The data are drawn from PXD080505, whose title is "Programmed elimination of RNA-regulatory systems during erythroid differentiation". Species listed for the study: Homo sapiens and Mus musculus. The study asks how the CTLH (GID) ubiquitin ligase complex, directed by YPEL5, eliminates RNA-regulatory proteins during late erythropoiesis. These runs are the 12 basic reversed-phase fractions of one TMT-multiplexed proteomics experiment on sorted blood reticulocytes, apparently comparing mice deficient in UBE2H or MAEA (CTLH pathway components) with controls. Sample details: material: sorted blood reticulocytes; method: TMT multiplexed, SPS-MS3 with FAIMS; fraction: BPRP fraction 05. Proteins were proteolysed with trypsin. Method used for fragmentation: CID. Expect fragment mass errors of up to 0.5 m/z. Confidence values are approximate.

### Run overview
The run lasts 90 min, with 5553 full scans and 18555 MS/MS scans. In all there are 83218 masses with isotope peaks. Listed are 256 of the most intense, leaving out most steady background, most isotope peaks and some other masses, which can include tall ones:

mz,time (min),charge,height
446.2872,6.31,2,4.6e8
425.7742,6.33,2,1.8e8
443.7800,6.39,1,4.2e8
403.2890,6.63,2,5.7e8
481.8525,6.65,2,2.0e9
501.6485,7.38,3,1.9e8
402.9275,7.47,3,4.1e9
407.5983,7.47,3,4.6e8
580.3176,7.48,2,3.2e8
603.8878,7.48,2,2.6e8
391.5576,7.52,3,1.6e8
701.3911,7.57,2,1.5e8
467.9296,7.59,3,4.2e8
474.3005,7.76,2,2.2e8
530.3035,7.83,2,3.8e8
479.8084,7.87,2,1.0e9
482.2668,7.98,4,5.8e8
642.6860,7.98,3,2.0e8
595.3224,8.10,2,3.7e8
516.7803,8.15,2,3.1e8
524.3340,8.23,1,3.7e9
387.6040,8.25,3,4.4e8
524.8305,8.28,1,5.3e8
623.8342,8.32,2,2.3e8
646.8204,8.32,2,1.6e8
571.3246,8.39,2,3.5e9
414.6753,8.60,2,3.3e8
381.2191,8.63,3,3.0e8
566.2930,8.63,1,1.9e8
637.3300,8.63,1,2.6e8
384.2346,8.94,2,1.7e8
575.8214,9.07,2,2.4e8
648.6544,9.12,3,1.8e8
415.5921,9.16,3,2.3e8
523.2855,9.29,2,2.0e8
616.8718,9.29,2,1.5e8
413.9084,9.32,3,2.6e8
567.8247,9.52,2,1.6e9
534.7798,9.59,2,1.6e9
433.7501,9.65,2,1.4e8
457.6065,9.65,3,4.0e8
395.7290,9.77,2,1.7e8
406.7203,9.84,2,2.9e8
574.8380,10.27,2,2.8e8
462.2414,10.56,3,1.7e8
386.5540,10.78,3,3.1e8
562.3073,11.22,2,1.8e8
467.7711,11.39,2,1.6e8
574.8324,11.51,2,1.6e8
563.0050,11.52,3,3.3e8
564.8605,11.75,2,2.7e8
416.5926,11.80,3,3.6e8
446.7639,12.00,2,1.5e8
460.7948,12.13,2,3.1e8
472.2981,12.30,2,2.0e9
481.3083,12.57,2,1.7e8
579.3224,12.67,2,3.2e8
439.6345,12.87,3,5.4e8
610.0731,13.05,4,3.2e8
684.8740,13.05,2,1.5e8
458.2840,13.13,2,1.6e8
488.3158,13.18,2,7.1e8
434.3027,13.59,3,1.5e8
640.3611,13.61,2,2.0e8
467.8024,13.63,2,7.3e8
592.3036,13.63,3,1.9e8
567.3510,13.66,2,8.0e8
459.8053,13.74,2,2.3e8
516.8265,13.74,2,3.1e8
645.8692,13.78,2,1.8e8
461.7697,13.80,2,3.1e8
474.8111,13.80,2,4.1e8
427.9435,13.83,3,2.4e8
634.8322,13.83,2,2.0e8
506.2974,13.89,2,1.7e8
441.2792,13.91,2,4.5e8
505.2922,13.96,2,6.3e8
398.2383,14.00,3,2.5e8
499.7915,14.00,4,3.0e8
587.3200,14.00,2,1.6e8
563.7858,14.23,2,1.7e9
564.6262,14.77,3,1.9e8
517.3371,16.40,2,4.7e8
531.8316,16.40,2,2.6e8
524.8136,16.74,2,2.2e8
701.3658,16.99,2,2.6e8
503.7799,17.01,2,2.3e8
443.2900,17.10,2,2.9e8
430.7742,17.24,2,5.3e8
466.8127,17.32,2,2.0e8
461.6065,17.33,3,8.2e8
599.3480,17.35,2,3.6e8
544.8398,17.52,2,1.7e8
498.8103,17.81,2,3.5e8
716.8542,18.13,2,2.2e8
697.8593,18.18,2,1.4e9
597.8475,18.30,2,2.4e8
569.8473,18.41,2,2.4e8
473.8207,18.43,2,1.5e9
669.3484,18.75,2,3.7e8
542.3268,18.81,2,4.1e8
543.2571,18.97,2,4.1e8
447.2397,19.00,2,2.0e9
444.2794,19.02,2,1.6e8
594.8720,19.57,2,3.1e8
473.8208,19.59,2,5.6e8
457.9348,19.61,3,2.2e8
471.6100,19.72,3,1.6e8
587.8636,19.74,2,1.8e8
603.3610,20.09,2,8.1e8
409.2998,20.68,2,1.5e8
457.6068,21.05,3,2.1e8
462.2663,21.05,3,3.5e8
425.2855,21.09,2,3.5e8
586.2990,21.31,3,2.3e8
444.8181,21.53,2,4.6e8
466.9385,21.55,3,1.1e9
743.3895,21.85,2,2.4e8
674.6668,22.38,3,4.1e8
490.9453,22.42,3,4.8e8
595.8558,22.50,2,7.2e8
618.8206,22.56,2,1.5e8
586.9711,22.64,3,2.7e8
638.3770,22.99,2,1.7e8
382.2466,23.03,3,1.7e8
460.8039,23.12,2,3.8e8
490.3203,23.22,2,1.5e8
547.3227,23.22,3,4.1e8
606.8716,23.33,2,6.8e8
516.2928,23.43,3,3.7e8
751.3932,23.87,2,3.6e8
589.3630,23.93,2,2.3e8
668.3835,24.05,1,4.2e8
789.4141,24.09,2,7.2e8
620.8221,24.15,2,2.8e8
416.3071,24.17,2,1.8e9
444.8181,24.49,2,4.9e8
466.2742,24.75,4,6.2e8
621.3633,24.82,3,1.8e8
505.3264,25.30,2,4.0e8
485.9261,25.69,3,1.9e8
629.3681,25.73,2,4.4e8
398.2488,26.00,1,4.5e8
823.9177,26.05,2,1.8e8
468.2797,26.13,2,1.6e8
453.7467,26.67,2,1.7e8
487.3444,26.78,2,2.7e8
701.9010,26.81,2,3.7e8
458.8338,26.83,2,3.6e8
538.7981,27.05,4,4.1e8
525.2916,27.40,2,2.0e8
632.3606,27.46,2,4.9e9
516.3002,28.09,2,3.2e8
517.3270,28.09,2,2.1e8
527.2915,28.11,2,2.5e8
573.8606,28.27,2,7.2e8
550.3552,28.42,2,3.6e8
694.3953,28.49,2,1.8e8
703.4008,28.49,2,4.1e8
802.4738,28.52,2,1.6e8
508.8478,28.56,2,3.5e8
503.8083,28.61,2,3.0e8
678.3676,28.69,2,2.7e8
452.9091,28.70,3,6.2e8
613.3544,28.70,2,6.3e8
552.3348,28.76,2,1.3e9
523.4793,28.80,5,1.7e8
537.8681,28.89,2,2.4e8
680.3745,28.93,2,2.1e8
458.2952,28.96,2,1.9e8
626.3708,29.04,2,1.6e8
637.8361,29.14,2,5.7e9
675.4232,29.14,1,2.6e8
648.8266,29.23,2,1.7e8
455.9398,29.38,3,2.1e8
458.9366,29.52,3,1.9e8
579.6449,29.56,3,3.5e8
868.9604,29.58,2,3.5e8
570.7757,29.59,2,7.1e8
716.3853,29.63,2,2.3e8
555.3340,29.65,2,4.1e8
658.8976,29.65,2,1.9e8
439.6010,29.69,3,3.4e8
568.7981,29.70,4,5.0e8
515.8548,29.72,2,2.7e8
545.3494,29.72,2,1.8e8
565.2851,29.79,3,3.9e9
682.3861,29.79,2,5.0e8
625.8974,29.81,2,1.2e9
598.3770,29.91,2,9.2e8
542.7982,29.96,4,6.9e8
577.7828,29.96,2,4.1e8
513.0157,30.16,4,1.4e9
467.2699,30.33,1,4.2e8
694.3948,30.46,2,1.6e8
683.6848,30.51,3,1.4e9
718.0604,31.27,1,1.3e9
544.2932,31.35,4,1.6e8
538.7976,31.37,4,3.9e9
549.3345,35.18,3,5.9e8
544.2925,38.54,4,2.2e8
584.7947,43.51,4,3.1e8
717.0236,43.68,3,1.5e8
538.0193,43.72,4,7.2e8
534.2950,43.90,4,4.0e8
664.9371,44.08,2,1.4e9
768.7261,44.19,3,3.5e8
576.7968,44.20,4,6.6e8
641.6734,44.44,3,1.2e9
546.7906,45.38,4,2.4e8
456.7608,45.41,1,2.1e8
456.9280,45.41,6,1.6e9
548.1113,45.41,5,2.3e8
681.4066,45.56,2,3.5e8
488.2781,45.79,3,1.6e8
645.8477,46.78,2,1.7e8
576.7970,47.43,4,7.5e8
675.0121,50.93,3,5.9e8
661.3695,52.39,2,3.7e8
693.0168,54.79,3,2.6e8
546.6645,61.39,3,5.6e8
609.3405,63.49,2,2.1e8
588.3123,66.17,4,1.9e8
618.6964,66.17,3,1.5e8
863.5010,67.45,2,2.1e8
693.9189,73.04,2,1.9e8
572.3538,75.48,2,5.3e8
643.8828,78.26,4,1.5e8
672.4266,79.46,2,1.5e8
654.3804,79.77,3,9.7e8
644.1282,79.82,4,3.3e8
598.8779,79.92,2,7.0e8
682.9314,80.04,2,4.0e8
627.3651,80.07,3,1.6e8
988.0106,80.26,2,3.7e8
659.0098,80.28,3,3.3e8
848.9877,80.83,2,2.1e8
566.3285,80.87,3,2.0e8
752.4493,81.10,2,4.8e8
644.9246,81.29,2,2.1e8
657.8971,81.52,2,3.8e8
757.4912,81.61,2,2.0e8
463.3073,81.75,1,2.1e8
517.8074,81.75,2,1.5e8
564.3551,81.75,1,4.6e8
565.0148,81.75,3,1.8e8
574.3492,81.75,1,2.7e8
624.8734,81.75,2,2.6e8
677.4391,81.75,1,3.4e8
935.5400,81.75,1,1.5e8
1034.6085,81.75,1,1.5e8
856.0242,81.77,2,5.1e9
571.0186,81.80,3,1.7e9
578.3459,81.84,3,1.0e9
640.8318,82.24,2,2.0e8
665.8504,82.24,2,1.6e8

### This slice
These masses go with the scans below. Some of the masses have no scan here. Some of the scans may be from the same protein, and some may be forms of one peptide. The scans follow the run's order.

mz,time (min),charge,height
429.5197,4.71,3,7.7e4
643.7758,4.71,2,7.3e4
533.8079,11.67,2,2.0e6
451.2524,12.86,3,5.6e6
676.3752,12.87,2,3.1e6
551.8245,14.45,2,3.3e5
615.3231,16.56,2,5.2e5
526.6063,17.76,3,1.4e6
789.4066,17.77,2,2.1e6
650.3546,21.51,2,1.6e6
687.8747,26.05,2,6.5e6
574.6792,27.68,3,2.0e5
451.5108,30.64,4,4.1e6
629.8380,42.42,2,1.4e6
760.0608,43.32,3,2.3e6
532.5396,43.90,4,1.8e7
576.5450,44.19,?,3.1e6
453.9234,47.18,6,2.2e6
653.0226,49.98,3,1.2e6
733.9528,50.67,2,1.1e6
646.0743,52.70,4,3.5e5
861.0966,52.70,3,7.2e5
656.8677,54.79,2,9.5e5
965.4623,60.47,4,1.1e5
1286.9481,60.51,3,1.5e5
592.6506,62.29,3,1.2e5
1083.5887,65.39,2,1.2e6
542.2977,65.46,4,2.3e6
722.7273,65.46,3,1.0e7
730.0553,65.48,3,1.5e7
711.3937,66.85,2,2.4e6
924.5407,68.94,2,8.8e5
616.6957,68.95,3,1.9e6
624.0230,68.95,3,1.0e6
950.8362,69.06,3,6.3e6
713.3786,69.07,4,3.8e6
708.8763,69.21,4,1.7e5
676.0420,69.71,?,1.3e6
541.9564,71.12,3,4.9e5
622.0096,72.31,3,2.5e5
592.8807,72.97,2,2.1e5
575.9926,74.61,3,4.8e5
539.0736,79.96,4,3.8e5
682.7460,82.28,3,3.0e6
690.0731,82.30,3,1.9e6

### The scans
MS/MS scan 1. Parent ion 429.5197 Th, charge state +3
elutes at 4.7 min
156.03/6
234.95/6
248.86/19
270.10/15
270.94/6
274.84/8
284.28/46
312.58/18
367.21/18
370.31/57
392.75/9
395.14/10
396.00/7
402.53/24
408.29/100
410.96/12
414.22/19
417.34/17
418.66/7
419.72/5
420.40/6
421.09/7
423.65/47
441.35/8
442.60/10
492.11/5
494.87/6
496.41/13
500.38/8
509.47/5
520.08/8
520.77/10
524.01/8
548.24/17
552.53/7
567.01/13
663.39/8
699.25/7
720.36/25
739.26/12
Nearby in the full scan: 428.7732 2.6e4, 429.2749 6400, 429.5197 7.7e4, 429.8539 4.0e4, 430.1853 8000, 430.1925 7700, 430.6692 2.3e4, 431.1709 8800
Shortlist: {"(+229.16)-HEAGDMM(+15.99)GGH": "probable", "(+229.16)-HEAGDM(+15.99)MGGH": "unlikely"}
Annotated peaks (best match): y(1) (156.03), y(3) (270.10), y(4) (417.34), y(5) (548.24), y(5)^2 (274.84), y(6) (663.39), y(7) (720.36), b(1) (367.21), b(2) (496.41), b(2)^2 (248.86), b(3)^2 (284.28), b(5) (739.26), b(5)^2 (370.31), b(7)^2 (509.47), b(7)-H2O^2 (500.38), precursor-H2O^3 (423.65)

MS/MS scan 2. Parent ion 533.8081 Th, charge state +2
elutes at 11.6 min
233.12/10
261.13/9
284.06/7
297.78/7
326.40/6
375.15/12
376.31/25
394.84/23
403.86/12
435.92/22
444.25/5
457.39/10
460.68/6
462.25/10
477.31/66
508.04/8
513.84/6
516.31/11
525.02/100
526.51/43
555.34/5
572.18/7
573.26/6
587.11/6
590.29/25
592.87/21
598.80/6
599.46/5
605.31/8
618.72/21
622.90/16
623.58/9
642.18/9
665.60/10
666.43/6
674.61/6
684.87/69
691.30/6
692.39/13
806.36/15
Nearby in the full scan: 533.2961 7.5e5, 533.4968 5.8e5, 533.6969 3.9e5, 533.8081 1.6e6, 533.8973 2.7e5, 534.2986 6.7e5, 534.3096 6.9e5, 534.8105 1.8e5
Shortlist: {"FLNSQTK(+229.16)": "confident"}
Annotated peaks: y(1) (376.31), y(2) (477.31), y(3) (605.31), y(4) (692.39), y(5) (806.36), y(5)^2 (403.86), b(2) (261.13), b(3) (375.15), b(4) (462.25), b(5) (590.29), b(6) (691.30), y(5)-H2O^2 (394.84), b(4)-H2O (444.25), b(5)-H2O (572.18), a(2) (233.12), precursor-H2O^2 (525.02)

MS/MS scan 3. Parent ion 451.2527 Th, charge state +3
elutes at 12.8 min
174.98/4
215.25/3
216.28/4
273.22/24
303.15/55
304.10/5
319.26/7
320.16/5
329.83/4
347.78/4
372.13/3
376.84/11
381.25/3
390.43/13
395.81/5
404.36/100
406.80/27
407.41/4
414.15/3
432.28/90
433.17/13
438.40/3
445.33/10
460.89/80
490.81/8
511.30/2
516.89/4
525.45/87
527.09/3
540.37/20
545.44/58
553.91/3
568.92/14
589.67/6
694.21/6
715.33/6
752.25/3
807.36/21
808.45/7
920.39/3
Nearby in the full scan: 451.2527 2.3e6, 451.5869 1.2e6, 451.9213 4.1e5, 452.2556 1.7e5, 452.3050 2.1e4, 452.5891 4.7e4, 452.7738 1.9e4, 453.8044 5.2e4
Shortlist: {"SQRPAPGLLEGAR": "confident"}
Annotated peaks: y(1) (174.98), y(3) (303.15), y(4) (432.28), y(5) (545.44), y(5)^2 (273.22), y(6)^2 (329.83), y(7) (715.33), y(8)^2 (406.80), y(10)^2 (490.81), y(11)^2 (568.92), b(3) (372.13), b(5) (540.37), b(6)^2 (319.26), b(7) (694.21), b(7)^2 (347.78), b(8) (807.36), b(8)^2 (404.36), b(9) (920.39), b(9)^2 (460.89), b(10)^2 (525.45), b(11)^2 (553.91), y(4)-H2O (414.15), precursor-H2O^3 (445.33), y(4) isotope (433.17), b(8) isotope (808.45)

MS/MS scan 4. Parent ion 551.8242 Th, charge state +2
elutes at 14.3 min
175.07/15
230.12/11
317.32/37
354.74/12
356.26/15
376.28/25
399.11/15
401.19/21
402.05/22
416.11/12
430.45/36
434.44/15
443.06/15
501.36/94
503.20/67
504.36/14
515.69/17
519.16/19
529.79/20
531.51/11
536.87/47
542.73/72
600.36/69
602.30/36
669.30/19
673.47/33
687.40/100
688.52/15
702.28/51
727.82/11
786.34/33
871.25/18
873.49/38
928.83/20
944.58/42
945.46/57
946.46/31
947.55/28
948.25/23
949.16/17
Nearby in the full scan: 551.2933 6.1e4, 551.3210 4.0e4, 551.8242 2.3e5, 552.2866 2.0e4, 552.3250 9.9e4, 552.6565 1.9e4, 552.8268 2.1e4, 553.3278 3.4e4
Shortlist: {"(+229.16)-SLAVSPSGR": "confident"}
Annotated peaks: y(1) (175.07), y(4) (416.11), y(5) (503.20), y(6) (602.30), y(7) (673.47), y(8) (786.34), b(1) (317.32), b(2) (430.45), b(3) (501.36), b(4) (600.36), b(5) (687.40), y(4)-NH3 (399.11), b(5)-H2O (669.30), precursor-H2O^2 (542.73), y(5) isotope (504.36), b(5) isotope (688.52)

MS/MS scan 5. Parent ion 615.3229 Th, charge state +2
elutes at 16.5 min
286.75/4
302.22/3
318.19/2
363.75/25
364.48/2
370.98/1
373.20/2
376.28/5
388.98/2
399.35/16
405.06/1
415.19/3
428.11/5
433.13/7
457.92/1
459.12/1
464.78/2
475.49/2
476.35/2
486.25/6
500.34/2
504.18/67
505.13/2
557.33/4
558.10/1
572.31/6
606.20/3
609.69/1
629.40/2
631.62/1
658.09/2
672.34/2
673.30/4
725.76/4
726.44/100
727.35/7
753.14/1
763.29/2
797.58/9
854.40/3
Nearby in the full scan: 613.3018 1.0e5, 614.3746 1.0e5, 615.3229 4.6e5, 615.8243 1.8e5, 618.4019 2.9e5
Shortlist: {"DDAMAPGPVK(+229.16)": "confident"}
Annotated peaks: y(1) (376.28), y(3) (572.31), y(4) (629.40), y(5) (726.44), y(5)^2 (363.75), y(6) (797.58), y(6)^2 (399.35), y(7)^2 (464.78), b(3) (302.22), b(4) (433.13), b(5) (504.18), b(9) (854.40), b(4)-H2O (415.19), b(5)-H2O (486.25), b(5) isotope (505.13)

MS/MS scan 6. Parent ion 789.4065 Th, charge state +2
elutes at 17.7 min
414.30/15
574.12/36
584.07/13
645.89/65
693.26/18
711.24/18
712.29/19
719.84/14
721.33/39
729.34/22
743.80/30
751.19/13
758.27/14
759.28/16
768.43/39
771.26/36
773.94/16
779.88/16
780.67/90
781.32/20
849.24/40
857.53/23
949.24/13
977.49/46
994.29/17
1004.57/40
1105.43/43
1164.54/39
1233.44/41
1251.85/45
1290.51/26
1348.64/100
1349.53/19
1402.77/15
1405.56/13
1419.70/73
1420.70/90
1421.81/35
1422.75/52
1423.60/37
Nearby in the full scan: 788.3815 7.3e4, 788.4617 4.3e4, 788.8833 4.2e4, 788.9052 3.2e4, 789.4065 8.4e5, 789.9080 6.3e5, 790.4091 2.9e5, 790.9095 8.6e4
Shortlist: {"(+229.16)-PSC(+57.02)FQQQQGLR": "confident"}
Annotated peaks: y(6) (729.34), y(7) (857.53), y(8) (1004.57), y(9) (1164.54), y(10) (1251.85), b(2) (414.30), b(3) (574.12), b(4) (721.33), b(5) (849.24), b(6) (977.49), b(7) (1105.43), b(8) (1233.44), b(9) (1290.51), y(6)-NH3 (712.29), a(4) (693.26), precursor-H2O^2 (780.67), precursor-NH3^2 (781.32)

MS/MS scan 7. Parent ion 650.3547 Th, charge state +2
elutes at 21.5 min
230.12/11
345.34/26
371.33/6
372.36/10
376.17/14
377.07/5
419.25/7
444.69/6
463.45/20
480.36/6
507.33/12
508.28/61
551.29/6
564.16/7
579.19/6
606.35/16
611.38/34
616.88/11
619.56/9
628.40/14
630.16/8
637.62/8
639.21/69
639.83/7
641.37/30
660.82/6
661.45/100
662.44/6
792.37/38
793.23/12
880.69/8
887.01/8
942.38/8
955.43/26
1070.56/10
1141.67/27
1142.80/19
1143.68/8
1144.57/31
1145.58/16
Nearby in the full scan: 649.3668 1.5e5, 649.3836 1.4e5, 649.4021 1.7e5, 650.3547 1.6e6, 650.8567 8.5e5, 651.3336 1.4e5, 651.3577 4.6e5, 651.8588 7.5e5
Shortlist: {"(+229.16)-DYMPTSK(+229.16)": "confident"}
Annotated peaks: y(1) (376.17), y(2) (463.45), y(3) (564.16), y(4) (661.45), y(5) (792.37), y(6) (955.43), b(1) (345.34), b(2) (508.28), b(3) (639.21), a(2) (480.36), a(3) (611.38), precursor-H2O^2 (641.37), y(4) isotope (662.44), y(5) isotope (793.23)

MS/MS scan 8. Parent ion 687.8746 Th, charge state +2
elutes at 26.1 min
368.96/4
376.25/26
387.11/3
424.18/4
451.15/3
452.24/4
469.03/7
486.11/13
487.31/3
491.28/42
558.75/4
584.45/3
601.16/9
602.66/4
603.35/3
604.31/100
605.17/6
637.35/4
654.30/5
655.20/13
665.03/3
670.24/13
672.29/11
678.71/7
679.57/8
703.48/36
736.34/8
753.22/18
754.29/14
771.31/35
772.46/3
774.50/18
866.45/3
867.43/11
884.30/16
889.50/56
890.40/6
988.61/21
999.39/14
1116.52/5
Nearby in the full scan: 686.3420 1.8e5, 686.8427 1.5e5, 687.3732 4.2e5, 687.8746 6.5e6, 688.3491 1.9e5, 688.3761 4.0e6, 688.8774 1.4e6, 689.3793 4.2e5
Shortlist: {"NGSQVDAVLDK(+229.16)": "confident"}
Annotated peaks: y(1) (376.25), y(2) (491.28), y(3) (604.31), y(4) (703.48), y(5) (774.50), y(6) (889.50), y(7) (988.61), y(8) (1116.52), y(8)^2 (558.75), b(4) (387.11), b(5) (486.11), b(6) (601.16), b(7) (672.29), b(8) (771.31), b(9) (884.30), b(10) (999.39), b(7)-H2O (654.30), b(7)-NH3 (655.20), b(8)-H2O (753.22), b(9)-H2O (866.45), b(9)-NH3 (867.43), b(5) isotope (487.31), y(3) isotope (605.17), b(8) isotope (772.46), y(6) isotope (890.40)

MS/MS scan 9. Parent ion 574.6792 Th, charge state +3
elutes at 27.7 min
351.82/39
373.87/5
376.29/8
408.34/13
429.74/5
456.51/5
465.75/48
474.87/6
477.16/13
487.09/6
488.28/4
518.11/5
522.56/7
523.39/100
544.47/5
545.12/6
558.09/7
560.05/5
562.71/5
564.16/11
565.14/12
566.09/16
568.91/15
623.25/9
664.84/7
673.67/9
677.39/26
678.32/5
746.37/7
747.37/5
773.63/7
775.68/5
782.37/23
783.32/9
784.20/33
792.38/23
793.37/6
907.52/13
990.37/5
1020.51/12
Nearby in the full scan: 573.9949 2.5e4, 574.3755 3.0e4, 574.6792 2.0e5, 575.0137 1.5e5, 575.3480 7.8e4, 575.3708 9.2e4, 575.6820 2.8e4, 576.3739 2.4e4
Shortlist: {"(+229.16)-K(+229.16)DLDDISTK(+229.16)": "confident"}
Annotated peaks: y(1) (376.29), y(2) (477.16), y(3) (564.16), y(4) (677.39), y(5) (792.38), y(6) (907.52), y(7) (1020.51), b(2)^2 (351.82), b(3)^2 (408.34), b(4)^2 (465.75), b(5)^2 (523.39), b(7)^2 (623.25), b(8)^2 (673.67), b(8)-H2O^2 (664.84), y(4) isotope (678.32), y(5) isotope (793.37)

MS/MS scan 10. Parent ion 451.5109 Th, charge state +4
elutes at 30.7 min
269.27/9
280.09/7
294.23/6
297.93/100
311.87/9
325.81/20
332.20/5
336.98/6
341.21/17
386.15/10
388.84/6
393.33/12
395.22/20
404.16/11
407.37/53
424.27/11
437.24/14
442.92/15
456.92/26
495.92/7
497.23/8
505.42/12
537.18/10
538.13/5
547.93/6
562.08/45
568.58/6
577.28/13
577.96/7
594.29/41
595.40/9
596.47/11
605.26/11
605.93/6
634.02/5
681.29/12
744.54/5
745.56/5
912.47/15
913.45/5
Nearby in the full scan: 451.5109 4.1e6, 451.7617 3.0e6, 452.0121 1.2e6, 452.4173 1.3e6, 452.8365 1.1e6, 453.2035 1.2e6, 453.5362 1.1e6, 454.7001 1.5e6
Shortlist: {"(+229.16)-GHLLYVPLSPGQHR": "confident"}
Annotated peaks: y(4) (497.23), y(5) (594.29), y(6) (681.29), y(6)^2 (341.21), y(9)^2 (495.92), y(11)^2 (634.02), b(2) (424.27), b(3) (537.18), b(3)^2 (269.27), b(4)^2 (325.81), b(5)^2 (407.37), b(6) (912.47), b(6)^2 (456.92), b(7)^2 (505.42), b(8)^2 (562.08), b(9)^2 (605.26), y(7)-H2O^2 (388.84), y(8)-H2O^2 (437.24), b(9)-H2O^2 (596.47), y(8)^3 or y(5)^2 (297.93), y(10)^2 or y(5)-NH3 (577.28), y(5) isotope (595.40), b(6) isotope (913.45)

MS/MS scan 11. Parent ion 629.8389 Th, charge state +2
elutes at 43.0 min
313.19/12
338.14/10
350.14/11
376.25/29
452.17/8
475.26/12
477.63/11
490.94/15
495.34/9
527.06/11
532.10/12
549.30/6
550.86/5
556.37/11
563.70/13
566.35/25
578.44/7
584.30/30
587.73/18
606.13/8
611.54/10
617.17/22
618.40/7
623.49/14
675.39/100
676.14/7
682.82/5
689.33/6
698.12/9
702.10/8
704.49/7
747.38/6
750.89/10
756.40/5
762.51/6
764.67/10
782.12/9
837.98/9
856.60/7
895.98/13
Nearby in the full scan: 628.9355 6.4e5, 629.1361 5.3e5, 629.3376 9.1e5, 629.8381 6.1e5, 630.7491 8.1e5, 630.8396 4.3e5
Shortlist: unidentified

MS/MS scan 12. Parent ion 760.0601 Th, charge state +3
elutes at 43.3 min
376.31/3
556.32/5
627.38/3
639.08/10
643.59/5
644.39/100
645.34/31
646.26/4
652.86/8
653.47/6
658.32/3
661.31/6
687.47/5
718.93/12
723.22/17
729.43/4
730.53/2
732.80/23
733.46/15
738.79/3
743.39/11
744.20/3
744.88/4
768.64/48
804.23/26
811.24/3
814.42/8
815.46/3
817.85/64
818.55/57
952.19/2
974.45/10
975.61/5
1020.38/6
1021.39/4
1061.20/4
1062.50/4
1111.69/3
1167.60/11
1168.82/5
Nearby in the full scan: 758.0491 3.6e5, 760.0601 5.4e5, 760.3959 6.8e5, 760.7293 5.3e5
Shortlist: {"(+229.16)-LEGEAYQFHC(+57.02)AVPGNK(+229.16)": "confident"}
Annotated peaks: y(1) (376.31), y(4) (644.39), y(5) (743.39), y(6) (814.42), y(7) (974.45), y(8)^2 (556.32), b(4) (658.32), b(5) (729.43), b(7) (1020.38), b(8) (1167.60), b(9)^2 (652.86), b(10)^2 (732.80), b(11)^2 (768.64), b(12)^2 (817.85), y(4)-NH3 (627.38), y(4) isotope (645.34), b(5) isotope (730.53), y(5) isotope (744.20), y(6) isotope (815.46), y(7) isotope (975.61), b(7) isotope (1021.39)

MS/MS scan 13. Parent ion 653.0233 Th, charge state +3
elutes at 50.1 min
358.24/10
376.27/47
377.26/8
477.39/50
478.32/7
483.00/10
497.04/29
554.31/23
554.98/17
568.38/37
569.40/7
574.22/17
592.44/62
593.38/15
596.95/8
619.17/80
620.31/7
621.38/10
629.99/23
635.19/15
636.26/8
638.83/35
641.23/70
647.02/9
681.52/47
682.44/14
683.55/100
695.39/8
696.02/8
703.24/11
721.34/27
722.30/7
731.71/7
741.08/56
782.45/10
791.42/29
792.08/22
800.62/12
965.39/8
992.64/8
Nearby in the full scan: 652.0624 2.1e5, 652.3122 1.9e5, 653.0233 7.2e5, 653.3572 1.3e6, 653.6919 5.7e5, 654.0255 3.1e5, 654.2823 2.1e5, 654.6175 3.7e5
Shortlist: {"(+229.16)-QPLLLS(-18.01)EDEEDTK(+229.16)": "possible", "(+229.16)-QPLLLSE(-18.01)DEEDTK(+229.16)": "unlikely"}
Annotated peaks (best match): y(1) (376.27), y(2) (477.39), y(3) (592.44), y(4) (721.34), y(6) (965.39), y(9)^2 (638.83), y(10)^2 (695.39), y(12)^2 (800.62), b(1) (358.24), b(3) (568.38), b(4) (681.52), b(7) (992.64), b(7)^2 (497.04), b(8)^2 (554.31), b(9)^2 (619.17), b(10)^2 (683.55), b(11)^2 (741.08), y(9)-H2O^2 (629.99), b(12)-H2O^2 (782.45), b(12)^2 or y(12)-H2O^2 (791.42), precursor-H2O^3 (647.02), y(1) isotope (377.26), y(2) isotope (478.32), b(3) isotope (569.40), y(3) isotope (593.38), b(4) isotope (682.44), y(4) isotope (722.30)

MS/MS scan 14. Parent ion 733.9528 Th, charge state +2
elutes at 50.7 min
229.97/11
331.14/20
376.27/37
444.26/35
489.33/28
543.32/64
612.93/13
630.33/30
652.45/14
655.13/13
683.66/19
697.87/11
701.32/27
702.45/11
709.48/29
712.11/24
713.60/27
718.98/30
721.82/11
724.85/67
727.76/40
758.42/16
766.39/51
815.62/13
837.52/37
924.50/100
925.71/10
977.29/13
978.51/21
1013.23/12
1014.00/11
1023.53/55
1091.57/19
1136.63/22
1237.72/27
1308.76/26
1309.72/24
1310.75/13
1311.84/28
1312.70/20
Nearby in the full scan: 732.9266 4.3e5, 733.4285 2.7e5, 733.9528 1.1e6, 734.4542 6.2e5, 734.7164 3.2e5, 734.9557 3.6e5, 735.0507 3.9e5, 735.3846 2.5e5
Shortlist: {"(+229.16)-TLVSAGGYLK(+229.16)": "confident"}
Annotated peaks: y(1) (376.27), y(2) (489.33), y(3) (652.45), y(4) (709.48), y(5) (766.39), y(6) (837.52), y(7) (924.50), y(8) (1023.53), y(9) (1136.63), b(1) (331.14), b(2) (444.26), b(3) (543.32), b(4) (630.33), b(5) (701.32), b(6) (758.42), b(8) (978.51), b(9) (1091.57), precursor-H2O^2 (724.85), b(5) isotope (702.45)

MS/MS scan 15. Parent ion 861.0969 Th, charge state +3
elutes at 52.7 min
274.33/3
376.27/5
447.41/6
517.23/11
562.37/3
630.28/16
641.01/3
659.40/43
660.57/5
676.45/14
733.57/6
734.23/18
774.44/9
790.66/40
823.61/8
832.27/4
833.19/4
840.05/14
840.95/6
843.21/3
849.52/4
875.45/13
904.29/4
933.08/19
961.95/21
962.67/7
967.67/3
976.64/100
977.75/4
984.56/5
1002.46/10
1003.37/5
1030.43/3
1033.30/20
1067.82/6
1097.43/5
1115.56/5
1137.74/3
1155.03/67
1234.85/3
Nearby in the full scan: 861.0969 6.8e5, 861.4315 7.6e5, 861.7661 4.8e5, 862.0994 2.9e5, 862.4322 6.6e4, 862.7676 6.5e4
Shortlist: {"IC(+57.02)DQISDAVLDAHLQQDPDAK(+229.16)": "confident"}
Annotated peaks: y(1) (376.27), y(2) (447.41), y(3) (562.37), y(4) (659.40), y(5) (774.44), y(7) (1030.43), y(9)^2 (641.01), y(10)^2 (676.45), y(11)^2 (734.23), y(12)^2 (790.66), y(13)^2 (840.05), y(15)^2 (933.08), y(16)^2 (976.64), y(17)^2 (1033.30), y(19)^2 (1155.03), y(20)^2 (1234.85), b(4) (517.23), b(5) (630.28), b(7) (832.27), b(9) (1002.46), b(10) (1115.56), b(17)^2 (961.95), y(16)-H2O^2 (967.67), y(14)^2 or a(8) (875.45), y(4) isotope (660.57), b(9) isotope (1003.37)

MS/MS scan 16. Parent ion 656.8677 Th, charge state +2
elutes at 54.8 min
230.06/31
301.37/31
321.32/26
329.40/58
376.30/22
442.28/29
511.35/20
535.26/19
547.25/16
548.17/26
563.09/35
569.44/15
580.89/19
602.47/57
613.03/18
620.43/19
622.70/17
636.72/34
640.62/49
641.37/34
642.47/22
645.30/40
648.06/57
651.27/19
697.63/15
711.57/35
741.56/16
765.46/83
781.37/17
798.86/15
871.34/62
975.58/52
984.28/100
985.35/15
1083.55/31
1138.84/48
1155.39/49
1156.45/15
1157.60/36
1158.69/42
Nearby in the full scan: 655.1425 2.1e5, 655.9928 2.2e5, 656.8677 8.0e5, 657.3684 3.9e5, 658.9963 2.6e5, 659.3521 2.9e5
Shortlist: {"(+229.16)-VLC(+57.02)YPLYR": "confident"}
Annotated peaks: y(4) (548.17), y(5) (711.57), y(6) (871.34), y(7) (984.28), b(1) (329.40), b(2) (442.28), b(3) (602.47), b(4) (765.46), b(6) (975.58), b(7) (1138.84), y(2)-NH3 (321.32), a(1) (301.37), precursor-H2O^2 (648.06), y(7) isotope (985.35)

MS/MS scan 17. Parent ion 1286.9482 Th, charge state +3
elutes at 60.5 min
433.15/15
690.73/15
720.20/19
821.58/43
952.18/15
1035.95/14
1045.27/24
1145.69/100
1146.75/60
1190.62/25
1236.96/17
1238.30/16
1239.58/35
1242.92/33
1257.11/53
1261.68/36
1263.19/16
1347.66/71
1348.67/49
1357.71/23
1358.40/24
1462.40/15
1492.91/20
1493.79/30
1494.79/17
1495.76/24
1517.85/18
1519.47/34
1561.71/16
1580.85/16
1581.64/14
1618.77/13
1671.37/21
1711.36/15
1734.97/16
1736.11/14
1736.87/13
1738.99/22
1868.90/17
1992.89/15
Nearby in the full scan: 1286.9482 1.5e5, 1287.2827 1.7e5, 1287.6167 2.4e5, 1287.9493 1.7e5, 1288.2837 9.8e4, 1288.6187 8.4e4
Shortlist: {"STSENK(+229.16)EEDMLSGTEADAGC(+57.02)GLSDPNLTLSSGK(+229.16)": "probable"}
Annotated peaks: y(2) (433.15), y(5) (720.20), y(6) (821.58), y(9) (1145.69), y(11) (1347.66), y(13) (1517.85), y(15) (1734.97), b(10)^2 (690.73), b(11) (1493.79), b(12) (1580.85), b(14) (1738.99), b(24)^2 (1357.71), b(27)^2 (1519.47), y(17)-H2O^2 (952.18), y(9) isotope (1146.75), y(11) isotope (1348.67), b(11) isotope (1494.79), y(15) isotope (1736.11)

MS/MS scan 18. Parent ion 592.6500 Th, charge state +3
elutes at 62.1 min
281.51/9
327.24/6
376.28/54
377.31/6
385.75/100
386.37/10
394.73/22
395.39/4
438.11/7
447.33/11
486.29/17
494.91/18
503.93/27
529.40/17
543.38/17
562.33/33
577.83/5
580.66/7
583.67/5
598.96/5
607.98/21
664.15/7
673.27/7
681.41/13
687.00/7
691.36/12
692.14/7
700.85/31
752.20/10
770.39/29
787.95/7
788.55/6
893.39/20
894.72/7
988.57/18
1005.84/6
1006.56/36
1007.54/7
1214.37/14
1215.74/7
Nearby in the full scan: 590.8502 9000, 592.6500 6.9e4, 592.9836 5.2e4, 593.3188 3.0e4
Shortlist: {"(+229.16)-FASENDLPE(-18.01)WK(+229.16)": "possible", "(+229.16)-FASEND(-18.01)LPEWK(+229.16)": "unlikely"}
Annotated peaks (best match): y(1) (376.28), y(2) (562.33), y(2)^2 (281.51), y(3) (673.27), y(4) (770.39), y(4)^2 (385.75), b(6) (893.39), b(6)^2 (447.33), b(7) (1006.56), b(7)^2 (503.93), b(9)^2 (607.98), y(10)-H2O^2 (691.36), b(6)-H2O^2 (438.11), b(7)-H2O^2 (494.91), b(8)-H2O^2 (543.38), b(9)-H2O^2 (598.96), b(10)^2 or y(10)^2 (700.85), b(7) isotope (1007.54)

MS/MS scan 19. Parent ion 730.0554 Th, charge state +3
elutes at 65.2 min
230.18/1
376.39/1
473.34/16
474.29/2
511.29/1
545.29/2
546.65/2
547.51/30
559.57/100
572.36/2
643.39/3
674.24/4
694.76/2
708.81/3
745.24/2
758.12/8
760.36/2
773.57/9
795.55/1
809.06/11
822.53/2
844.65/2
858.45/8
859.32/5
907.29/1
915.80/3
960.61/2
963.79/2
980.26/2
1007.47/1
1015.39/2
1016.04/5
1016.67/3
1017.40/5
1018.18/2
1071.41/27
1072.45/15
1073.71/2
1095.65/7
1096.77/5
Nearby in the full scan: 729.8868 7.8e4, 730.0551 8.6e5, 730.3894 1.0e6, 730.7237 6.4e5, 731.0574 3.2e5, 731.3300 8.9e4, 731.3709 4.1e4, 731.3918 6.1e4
Shortlist: not identified

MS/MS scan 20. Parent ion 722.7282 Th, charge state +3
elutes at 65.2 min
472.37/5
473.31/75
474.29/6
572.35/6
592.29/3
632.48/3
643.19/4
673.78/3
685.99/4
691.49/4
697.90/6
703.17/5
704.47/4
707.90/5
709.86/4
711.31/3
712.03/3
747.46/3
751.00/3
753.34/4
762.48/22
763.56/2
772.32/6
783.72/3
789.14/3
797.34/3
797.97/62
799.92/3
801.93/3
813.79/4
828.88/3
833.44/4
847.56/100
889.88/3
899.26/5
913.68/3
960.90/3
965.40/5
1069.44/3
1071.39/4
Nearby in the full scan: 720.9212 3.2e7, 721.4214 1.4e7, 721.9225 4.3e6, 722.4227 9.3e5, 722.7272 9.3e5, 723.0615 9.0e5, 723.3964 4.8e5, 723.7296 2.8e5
Shortlist: {"(+229.16)-EGEEAGPGDPLLEAVPK(+229.16)": "confident"}
Annotated peaks: y(2) (473.31), y(3) (572.35), y(4) (643.19), y(5) (772.32), y(12)^2 (711.31), b(7) (899.26), b(9) (1071.39), b(13)^2 (762.48), b(14)^2 (797.97), b(15)^2 (847.56), y(2) isotope (474.29)

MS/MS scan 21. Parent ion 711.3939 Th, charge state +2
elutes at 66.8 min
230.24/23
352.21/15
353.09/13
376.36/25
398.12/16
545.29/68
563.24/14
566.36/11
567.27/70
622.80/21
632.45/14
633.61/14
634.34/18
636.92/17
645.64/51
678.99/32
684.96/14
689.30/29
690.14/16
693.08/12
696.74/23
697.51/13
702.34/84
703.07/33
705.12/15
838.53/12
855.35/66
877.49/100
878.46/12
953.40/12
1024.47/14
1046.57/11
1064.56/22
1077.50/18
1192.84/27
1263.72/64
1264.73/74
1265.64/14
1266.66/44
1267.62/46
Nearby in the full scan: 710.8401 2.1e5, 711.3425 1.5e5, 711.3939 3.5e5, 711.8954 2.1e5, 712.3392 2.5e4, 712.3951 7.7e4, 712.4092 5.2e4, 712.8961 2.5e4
Shortlist: unknown

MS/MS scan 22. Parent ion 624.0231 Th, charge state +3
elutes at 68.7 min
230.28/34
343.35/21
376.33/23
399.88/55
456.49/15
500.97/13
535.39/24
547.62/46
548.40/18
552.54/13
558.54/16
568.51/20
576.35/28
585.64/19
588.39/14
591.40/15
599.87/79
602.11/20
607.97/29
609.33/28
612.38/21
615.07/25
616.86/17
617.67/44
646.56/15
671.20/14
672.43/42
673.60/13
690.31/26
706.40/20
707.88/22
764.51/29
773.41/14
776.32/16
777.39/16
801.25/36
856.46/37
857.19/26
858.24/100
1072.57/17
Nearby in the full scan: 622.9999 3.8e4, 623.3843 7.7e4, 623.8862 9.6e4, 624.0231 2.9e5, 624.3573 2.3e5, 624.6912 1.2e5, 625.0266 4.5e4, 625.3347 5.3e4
Shortlist: {"(+229.16)-LISEEGVDSLTVK(+229.16), carrying a sodium ion in place of a proton (+21.982 Da) at an undetermined site": "probable"}
Annotated peaks: y(1) (376.33), y(3) (576.35), y(5) (776.32), y(8)^2 (535.39), y(9)^2 (599.87), y(11)^2 (707.88), y(12)^2 (764.51), b(1) (343.35), b(2) (456.49), b(4) (672.43), b(5) (801.25), b(6) (858.24), b(8)^2 (547.62), a(5) (773.41), b(4) isotope (673.60)

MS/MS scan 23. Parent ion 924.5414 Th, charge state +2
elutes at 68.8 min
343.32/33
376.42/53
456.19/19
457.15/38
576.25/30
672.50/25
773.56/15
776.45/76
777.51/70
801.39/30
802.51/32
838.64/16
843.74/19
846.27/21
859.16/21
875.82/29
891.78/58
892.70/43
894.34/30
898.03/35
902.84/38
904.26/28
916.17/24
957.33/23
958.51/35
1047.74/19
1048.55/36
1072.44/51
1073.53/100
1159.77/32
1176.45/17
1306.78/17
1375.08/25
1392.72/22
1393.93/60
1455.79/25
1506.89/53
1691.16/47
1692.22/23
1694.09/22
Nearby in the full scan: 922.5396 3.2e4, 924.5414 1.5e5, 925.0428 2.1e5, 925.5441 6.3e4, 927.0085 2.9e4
Against scan 22, the neutral mass is about 21.98 Da lighter. Recurring here: scan 22's b(1), b(2), b(4), b(5), y(1), y(3) and y(5).
Shortlist: {"(+229.16)-LISEEGVDSLTVK(+229.16)": "confident"}
Annotated peaks: y(1) (376.42), y(3) (576.25), y(5) (776.45), y(6) (891.78), y(8) (1047.74), y(9) (1176.45), y(11) (1392.72), b(1) (343.32), b(2) (456.19), b(4) (672.50), b(5) (801.39), b(7) (957.33), b(8) (1072.44), b(9) (1159.77), a(5) (773.56), y(6) isotope (892.70)

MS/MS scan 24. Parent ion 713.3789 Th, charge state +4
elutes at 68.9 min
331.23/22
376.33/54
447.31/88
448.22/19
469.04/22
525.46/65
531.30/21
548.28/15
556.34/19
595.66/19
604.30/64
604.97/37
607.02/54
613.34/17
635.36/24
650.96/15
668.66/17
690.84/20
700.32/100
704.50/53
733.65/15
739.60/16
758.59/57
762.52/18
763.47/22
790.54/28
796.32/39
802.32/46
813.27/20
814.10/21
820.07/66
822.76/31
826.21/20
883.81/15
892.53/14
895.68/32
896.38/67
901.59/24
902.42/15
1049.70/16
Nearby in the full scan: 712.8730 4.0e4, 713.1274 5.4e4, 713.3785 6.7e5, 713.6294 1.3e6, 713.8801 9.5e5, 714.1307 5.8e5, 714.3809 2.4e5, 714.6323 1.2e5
Shortlist: {"(+229.16)-TPQGPPEIYSDTQFPSLQSTAK(+229.16)": "confident"}
Annotated peaks: y(1) (376.33), y(2) (447.31), y(3) (548.28), y(4) (635.36), y(5) (763.47), y(10)^2 (668.66), y(13)^2 (820.07), y(14)^2 (901.59), b(1) (331.23), b(3) (556.34), b(4) (613.34), b(8) (1049.70), b(12)^2 (758.59), b(13)^2 (822.76), b(14)^2 (896.38), y(14)-H2O^2 (892.53), y(3)-NH3 or y(8)^2 (531.30), y(2) isotope (448.22)

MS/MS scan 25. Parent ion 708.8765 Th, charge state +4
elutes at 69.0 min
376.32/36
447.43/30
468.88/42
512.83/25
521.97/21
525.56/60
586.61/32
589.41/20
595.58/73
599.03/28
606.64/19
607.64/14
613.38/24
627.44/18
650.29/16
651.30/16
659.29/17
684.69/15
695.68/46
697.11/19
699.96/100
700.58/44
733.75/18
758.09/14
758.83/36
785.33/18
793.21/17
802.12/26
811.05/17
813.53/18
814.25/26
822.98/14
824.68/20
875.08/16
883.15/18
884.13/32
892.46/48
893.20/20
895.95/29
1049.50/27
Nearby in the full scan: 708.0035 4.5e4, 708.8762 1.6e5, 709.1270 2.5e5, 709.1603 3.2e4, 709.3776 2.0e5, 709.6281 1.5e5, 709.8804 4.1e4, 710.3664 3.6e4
Shortlist: {"(+229.16)-TPQGPPEIYSDTQFPSLQST(-18.01)AK(+229.16)": "unlikely", "(+229.16)-TPQGPPEIYSDTQFPS(-18.01)LQSTAK(+229.16)": "unlikely", "(+229.16)-TPQGPPEIYSDTQFPSLQS(-18.01)TAK(+229.16)": "unlikely"}
Annotated peaks (best match): y(1) (376.32), y(2) (447.43), y(8)^2 (521.97), y(9)^2 (595.58), y(13)^2 (811.05), y(14)^2 (892.46), b(4) (613.38), b(8) (1049.50), b(12)^2 (758.83), b(14)^2 (895.95), y(13)-H2O^2 (802.12), b(13)-H2O^2 (813.53)

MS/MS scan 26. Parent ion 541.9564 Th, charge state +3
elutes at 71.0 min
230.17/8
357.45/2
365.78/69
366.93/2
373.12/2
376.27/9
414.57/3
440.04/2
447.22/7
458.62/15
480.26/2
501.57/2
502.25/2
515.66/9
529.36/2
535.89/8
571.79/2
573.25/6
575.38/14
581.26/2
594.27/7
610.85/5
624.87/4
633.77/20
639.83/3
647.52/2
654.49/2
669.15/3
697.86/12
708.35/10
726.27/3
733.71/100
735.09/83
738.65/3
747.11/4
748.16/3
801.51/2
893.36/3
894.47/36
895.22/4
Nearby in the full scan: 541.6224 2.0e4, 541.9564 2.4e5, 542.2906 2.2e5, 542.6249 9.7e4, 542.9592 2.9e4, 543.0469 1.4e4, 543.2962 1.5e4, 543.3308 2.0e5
Shortlist: {"(+229.16)-SYWLDNFAK(+229.16) plus a sodium ion in place of a proton (+21.982 Da), site not determined": "possible"}
Annotated peaks: y(1) (376.27), y(2) (447.22), y(3) (594.27), y(4) (708.35), b(2) (480.26), b(5)^2 (458.62), b(6)^2 (515.66), b(8)^2 (624.87)

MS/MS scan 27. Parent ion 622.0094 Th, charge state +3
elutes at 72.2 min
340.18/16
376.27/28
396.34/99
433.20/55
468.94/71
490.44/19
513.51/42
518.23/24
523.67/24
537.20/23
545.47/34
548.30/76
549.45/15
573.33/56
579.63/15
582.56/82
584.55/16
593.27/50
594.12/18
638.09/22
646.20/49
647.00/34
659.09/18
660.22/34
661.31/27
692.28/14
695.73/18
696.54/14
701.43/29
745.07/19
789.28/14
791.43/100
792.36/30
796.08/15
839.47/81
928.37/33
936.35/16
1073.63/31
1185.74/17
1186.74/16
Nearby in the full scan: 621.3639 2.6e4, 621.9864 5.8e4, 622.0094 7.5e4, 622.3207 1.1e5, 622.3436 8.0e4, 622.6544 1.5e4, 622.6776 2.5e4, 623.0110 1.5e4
Shortlist: {"(+229.16)-VTDFFPHPGFNK(+229.16)": "confident"}
Annotated peaks: y(1) (376.27), y(2) (490.44), y(5) (791.43), y(5)^2 (396.34), y(6) (928.37), y(7)^2 (513.51), y(9)^2 (660.22), b(3) (545.47), b(4) (692.28), b(5) (839.47), b(6) (936.35), b(6)^2 (468.94), b(7) (1073.63), b(7)^2 (537.20), b(11)^2 (745.07), y(5) isotope (792.36)

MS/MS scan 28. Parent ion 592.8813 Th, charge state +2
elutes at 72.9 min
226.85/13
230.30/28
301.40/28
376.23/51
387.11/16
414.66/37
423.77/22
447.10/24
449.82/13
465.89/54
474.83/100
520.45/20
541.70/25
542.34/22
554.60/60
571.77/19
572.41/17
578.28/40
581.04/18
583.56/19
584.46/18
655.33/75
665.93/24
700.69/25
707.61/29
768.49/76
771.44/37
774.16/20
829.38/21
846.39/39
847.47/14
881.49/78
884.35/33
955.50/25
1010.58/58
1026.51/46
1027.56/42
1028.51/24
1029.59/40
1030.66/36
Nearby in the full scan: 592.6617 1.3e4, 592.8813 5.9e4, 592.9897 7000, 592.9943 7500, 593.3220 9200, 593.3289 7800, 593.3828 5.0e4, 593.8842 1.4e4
Shortlist: {"(+229.16)-ALGALLLER": "confident"}
Annotated peaks: y(7) (771.44), y(8) (884.35), b(1) (301.40), b(4) (542.34), b(5) (655.33), b(6) (768.49), b(7) (881.49), b(8) (1010.58)

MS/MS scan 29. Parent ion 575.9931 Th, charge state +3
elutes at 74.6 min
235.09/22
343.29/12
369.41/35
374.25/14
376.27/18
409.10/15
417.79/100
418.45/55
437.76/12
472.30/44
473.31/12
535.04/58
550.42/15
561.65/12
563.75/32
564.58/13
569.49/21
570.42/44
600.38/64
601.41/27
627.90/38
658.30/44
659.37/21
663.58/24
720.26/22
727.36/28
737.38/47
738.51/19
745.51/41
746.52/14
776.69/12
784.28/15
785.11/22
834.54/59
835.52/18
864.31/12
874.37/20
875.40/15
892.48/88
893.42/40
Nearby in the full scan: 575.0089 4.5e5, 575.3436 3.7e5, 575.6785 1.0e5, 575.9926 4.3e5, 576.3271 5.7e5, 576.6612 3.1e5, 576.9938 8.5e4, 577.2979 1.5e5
Shortlist: {"(+229.16)-IWESFPHQALLR": "confident"}
Annotated peaks: y(4) (472.30), y(5) (600.38), y(6) (737.38), y(6)^2 (369.41), y(7) (834.54), y(7)^2 (417.79), y(9)^2 (535.04), b(1) (343.29), b(3) (658.30), b(4) (745.51), b(5) (892.48), b(7)^2 (563.75), b(8)^2 (627.90), b(9)^2 (663.58), b(11)^2 (776.69), b(4)-H2O (727.36), b(5)-H2O (874.37), y(4) isotope (473.31), y(5) isotope (601.41), b(3) isotope (659.37), y(6) isotope (738.51), b(4) isotope (746.52), y(7) isotope (835.52), b(5) isotope (893.42)

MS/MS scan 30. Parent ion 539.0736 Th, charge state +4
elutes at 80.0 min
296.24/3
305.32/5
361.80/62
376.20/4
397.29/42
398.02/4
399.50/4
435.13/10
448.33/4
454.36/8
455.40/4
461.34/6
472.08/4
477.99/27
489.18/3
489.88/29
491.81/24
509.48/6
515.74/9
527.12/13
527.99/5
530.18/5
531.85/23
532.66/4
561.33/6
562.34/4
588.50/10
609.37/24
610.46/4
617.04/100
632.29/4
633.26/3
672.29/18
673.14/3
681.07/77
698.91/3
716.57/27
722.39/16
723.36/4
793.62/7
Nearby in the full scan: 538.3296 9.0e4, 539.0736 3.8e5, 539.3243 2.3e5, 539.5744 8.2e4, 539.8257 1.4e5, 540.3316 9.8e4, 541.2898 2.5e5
Shortlist: {"(+229.16)-APGPGLAQGLPQLHSLVLR": "probable"}
Annotated peaks: y(9)^2 (531.85), y(10)^2 (588.50), y(11)^2 (617.04), y(12)^2 (681.07), y(12)^3 (454.36), y(13)^2 (716.57), y(13)^3 (477.99), y(14)^3 (515.74), b(5) (609.37), b(6) (722.39), b(6)^2 (361.80), b(9)^2 (489.88), b(5) isotope (610.46), b(6) isotope (723.36)

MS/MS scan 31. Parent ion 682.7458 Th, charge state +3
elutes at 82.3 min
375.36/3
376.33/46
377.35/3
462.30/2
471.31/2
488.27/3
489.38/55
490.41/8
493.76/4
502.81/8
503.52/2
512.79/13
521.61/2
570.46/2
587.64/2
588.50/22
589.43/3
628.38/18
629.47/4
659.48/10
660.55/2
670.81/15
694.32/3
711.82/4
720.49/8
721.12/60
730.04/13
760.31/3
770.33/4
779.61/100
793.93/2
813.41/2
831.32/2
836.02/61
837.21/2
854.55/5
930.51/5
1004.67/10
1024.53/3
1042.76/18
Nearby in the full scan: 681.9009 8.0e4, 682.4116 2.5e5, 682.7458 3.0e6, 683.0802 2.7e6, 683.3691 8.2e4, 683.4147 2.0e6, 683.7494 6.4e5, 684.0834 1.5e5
Shortlist: {"(+229.16)-VLSVPESTPFTAVLK(+229.16)": "confident"}
Annotated peaks: y(1) (376.33), y(2) (489.38), y(3) (588.50), y(4) (659.48), y(7) (1004.67), y(7)^2 (502.81), b(4) (628.38), b(6) (854.55), b(8) (1042.76), b(11)^2 (694.32), b(12)^2 (730.04), b(13)^2 (779.61), b(14)^2 (836.02), b(7)-H2O^2 (462.30), b(8)-H2O^2 (512.79), b(12)-H2O^2 (721.12), y(1) isotope (377.35), y(2) isotope (490.41), y(3) isotope (589.43), b(4) isotope (629.47), y(4) isotope (660.55)

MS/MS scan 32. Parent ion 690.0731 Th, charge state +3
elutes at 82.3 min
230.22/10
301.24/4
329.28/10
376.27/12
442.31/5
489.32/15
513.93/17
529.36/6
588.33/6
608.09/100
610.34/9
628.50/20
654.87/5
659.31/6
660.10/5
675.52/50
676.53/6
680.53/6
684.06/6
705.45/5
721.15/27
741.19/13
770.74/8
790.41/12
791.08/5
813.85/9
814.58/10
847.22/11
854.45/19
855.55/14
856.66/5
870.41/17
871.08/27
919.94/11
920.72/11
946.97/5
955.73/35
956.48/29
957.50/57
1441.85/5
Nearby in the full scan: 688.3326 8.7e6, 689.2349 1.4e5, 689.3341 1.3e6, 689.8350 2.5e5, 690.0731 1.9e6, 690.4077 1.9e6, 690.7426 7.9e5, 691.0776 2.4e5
Shortlist: unknown

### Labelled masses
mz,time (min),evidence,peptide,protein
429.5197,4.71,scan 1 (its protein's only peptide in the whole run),(+229.16)-HEAGDMM(+15.99)GGH (site uncertain),Ctsb (rests on one peptide)
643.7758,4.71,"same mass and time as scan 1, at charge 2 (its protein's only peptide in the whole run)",(+229.16)-HEAGDMM(+15.99)GGH (site uncertain),Ctsb (rests on one peptide)
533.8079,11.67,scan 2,FLNSQTK(+229.16),Lrrc47
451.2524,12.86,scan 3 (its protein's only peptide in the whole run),SQRPAPGLLEGAR,Trim58 (rests on one peptide)
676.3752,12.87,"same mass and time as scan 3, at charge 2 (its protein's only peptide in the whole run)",SQRPAPGLLEGAR,Trim58 (rests on one peptide)
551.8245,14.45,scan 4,(+229.16)-SLAVSPSGR,Wdr81
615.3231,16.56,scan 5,DDAMAPGPVK(+229.16),Diaph1
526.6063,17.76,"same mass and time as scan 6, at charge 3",(+229.16)-PSC(+57.02)FQQQQGLR,Pfas
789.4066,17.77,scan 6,(+229.16)-PSC(+57.02)FQQQQGLR,Pfas
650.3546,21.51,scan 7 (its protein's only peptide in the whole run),(+229.16)-DYMPTSK(+229.16),Smg6 (rests on one peptide)
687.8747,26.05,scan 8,NGSQVDAVLDK(+229.16),Vps13c
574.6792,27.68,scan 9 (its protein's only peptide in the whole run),(+229.16)-K(+229.16)DLDDISTK(+229.16),Fibp (rests on one peptide)
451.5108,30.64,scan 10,(+229.16)-GHLLYVPLSPGQHR,Pfas
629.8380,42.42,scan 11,unknown,-
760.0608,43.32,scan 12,(+229.16)-LEGEAYQFHC(+57.02)AVPGNK(+229.16),Vps13c
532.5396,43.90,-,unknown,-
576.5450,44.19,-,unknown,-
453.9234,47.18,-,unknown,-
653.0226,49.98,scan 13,(+229.16)-QPLLLS(-18.01)EDEEDTK(+229.16) (site uncertain),Eif3c (or a close relative)
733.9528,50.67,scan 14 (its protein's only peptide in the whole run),(+229.16)-TLVSAGGYLK(+229.16),Apaf1 (rests on one peptide)
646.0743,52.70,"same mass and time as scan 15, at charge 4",IC(+57.02)DQISDAVLDAHLQQDPDAK(+229.16),Mat2a
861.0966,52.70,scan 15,IC(+57.02)DQISDAVLDAHLQQDPDAK(+229.16),Mat2a
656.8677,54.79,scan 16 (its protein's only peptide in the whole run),(+229.16)-VLC(+57.02)YPLYR,Shq1 (rests on one peptide)
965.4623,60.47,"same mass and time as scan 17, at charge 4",STSENK(+229.16)EEDMLSGTEADAGC(+57.02)GLSDPNLTLSSGK(+229.16),Lrrc47
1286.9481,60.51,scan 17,STSENK(+229.16)EEDMLSGTEADAGC(+57.02)GLSDPNLTLSSGK(+229.16),Lrrc47
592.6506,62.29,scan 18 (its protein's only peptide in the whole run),(+229.16)-FASENDLPE(-18.01)WK(+229.16) (uncertain),"Ranbp1, if the peptide is right (rests on one peptide)"
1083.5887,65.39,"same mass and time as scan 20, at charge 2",(+229.16)-EGEEAGPGDPLLEAVPK(+229.16),Cdc37
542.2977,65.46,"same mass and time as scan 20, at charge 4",(+229.16)-EGEEAGPGDPLLEAVPK(+229.16),Cdc37
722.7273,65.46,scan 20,(+229.16)-EGEEAGPGDPLLEAVPK(+229.16),Cdc37
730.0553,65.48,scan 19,unknown,-
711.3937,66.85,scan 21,unknown,-
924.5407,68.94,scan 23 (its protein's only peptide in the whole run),(+229.16)-LISEEGVDSLTVK(+229.16),Letm1 (rests on one peptide)
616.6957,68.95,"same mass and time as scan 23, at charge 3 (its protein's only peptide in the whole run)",(+229.16)-LISEEGVDSLTVK(+229.16),Letm1 (rests on one peptide)
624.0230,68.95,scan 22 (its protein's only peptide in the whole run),(+229.16)-LISEEGVDSLTVK(+229.16) + a sodium ion in place of a proton (+21.982 Da) (site open),Letm1 (rests on one peptide)
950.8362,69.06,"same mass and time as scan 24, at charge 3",(+229.16)-TPQGPPEIYSDTQFPSLQSTAK(+229.16),Cdv3
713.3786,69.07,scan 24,(+229.16)-TPQGPPEIYSDTQFPSLQSTAK(+229.16),Cdv3
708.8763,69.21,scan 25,(+229.16)-TPQGPPEIYSDTQFPSLQST(-18.01)AK(+229.16) (only a guess),"Cdv3, if the peptide is right"
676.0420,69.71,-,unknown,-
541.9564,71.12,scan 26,(+229.16)-SYWLDNFAK(+229.16) with a sodium ion in place of a proton (+21.982 Da); the site is not settled (only a guess),"Slc25a24, if the peptide is right"
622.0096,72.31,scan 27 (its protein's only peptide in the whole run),(+229.16)-VTDFFPHPGFNK(+229.16),KLK9 (rests on one peptide)
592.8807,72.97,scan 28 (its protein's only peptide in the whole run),(+229.16)-ALGALLLER,Cdk5rap2 (rests on one peptide)
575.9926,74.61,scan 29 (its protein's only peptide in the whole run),(+229.16)-IWESFPHQALLR,Dis3l (rests on one peptide)
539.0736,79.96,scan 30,(+229.16)-APGPGLAQGLPQLHSLVLR,Lrrc47
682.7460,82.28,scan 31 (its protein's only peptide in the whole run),(+229.16)-VLSVPESTPFTAVLK(+229.16),Ufm1 (rests on one peptide)
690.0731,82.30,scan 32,unknown,-

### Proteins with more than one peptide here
- Scans 2, 17 and 30: 3 peptides of Leucine-rich repeat-containing protein 47 (Lrrc47, Q505F5). These scans cover residues 67-85, 354-360 and 508-540 of its 581 residues.
- Scans 6 and 10: 2 peptides of Phosphoribosylformylglycinamidine synthase (Pfas, Q5SUR0). These scans cover residues 292-302 and 848-861 of its 1337 residues.
- Scans 8 and 12: 2 peptides of Intermembrane lipid transfer protein VPS13C (Vps13c, Q8BX70). These scans cover residues 2032-2042 and 3622-3637 of its 3748 residues.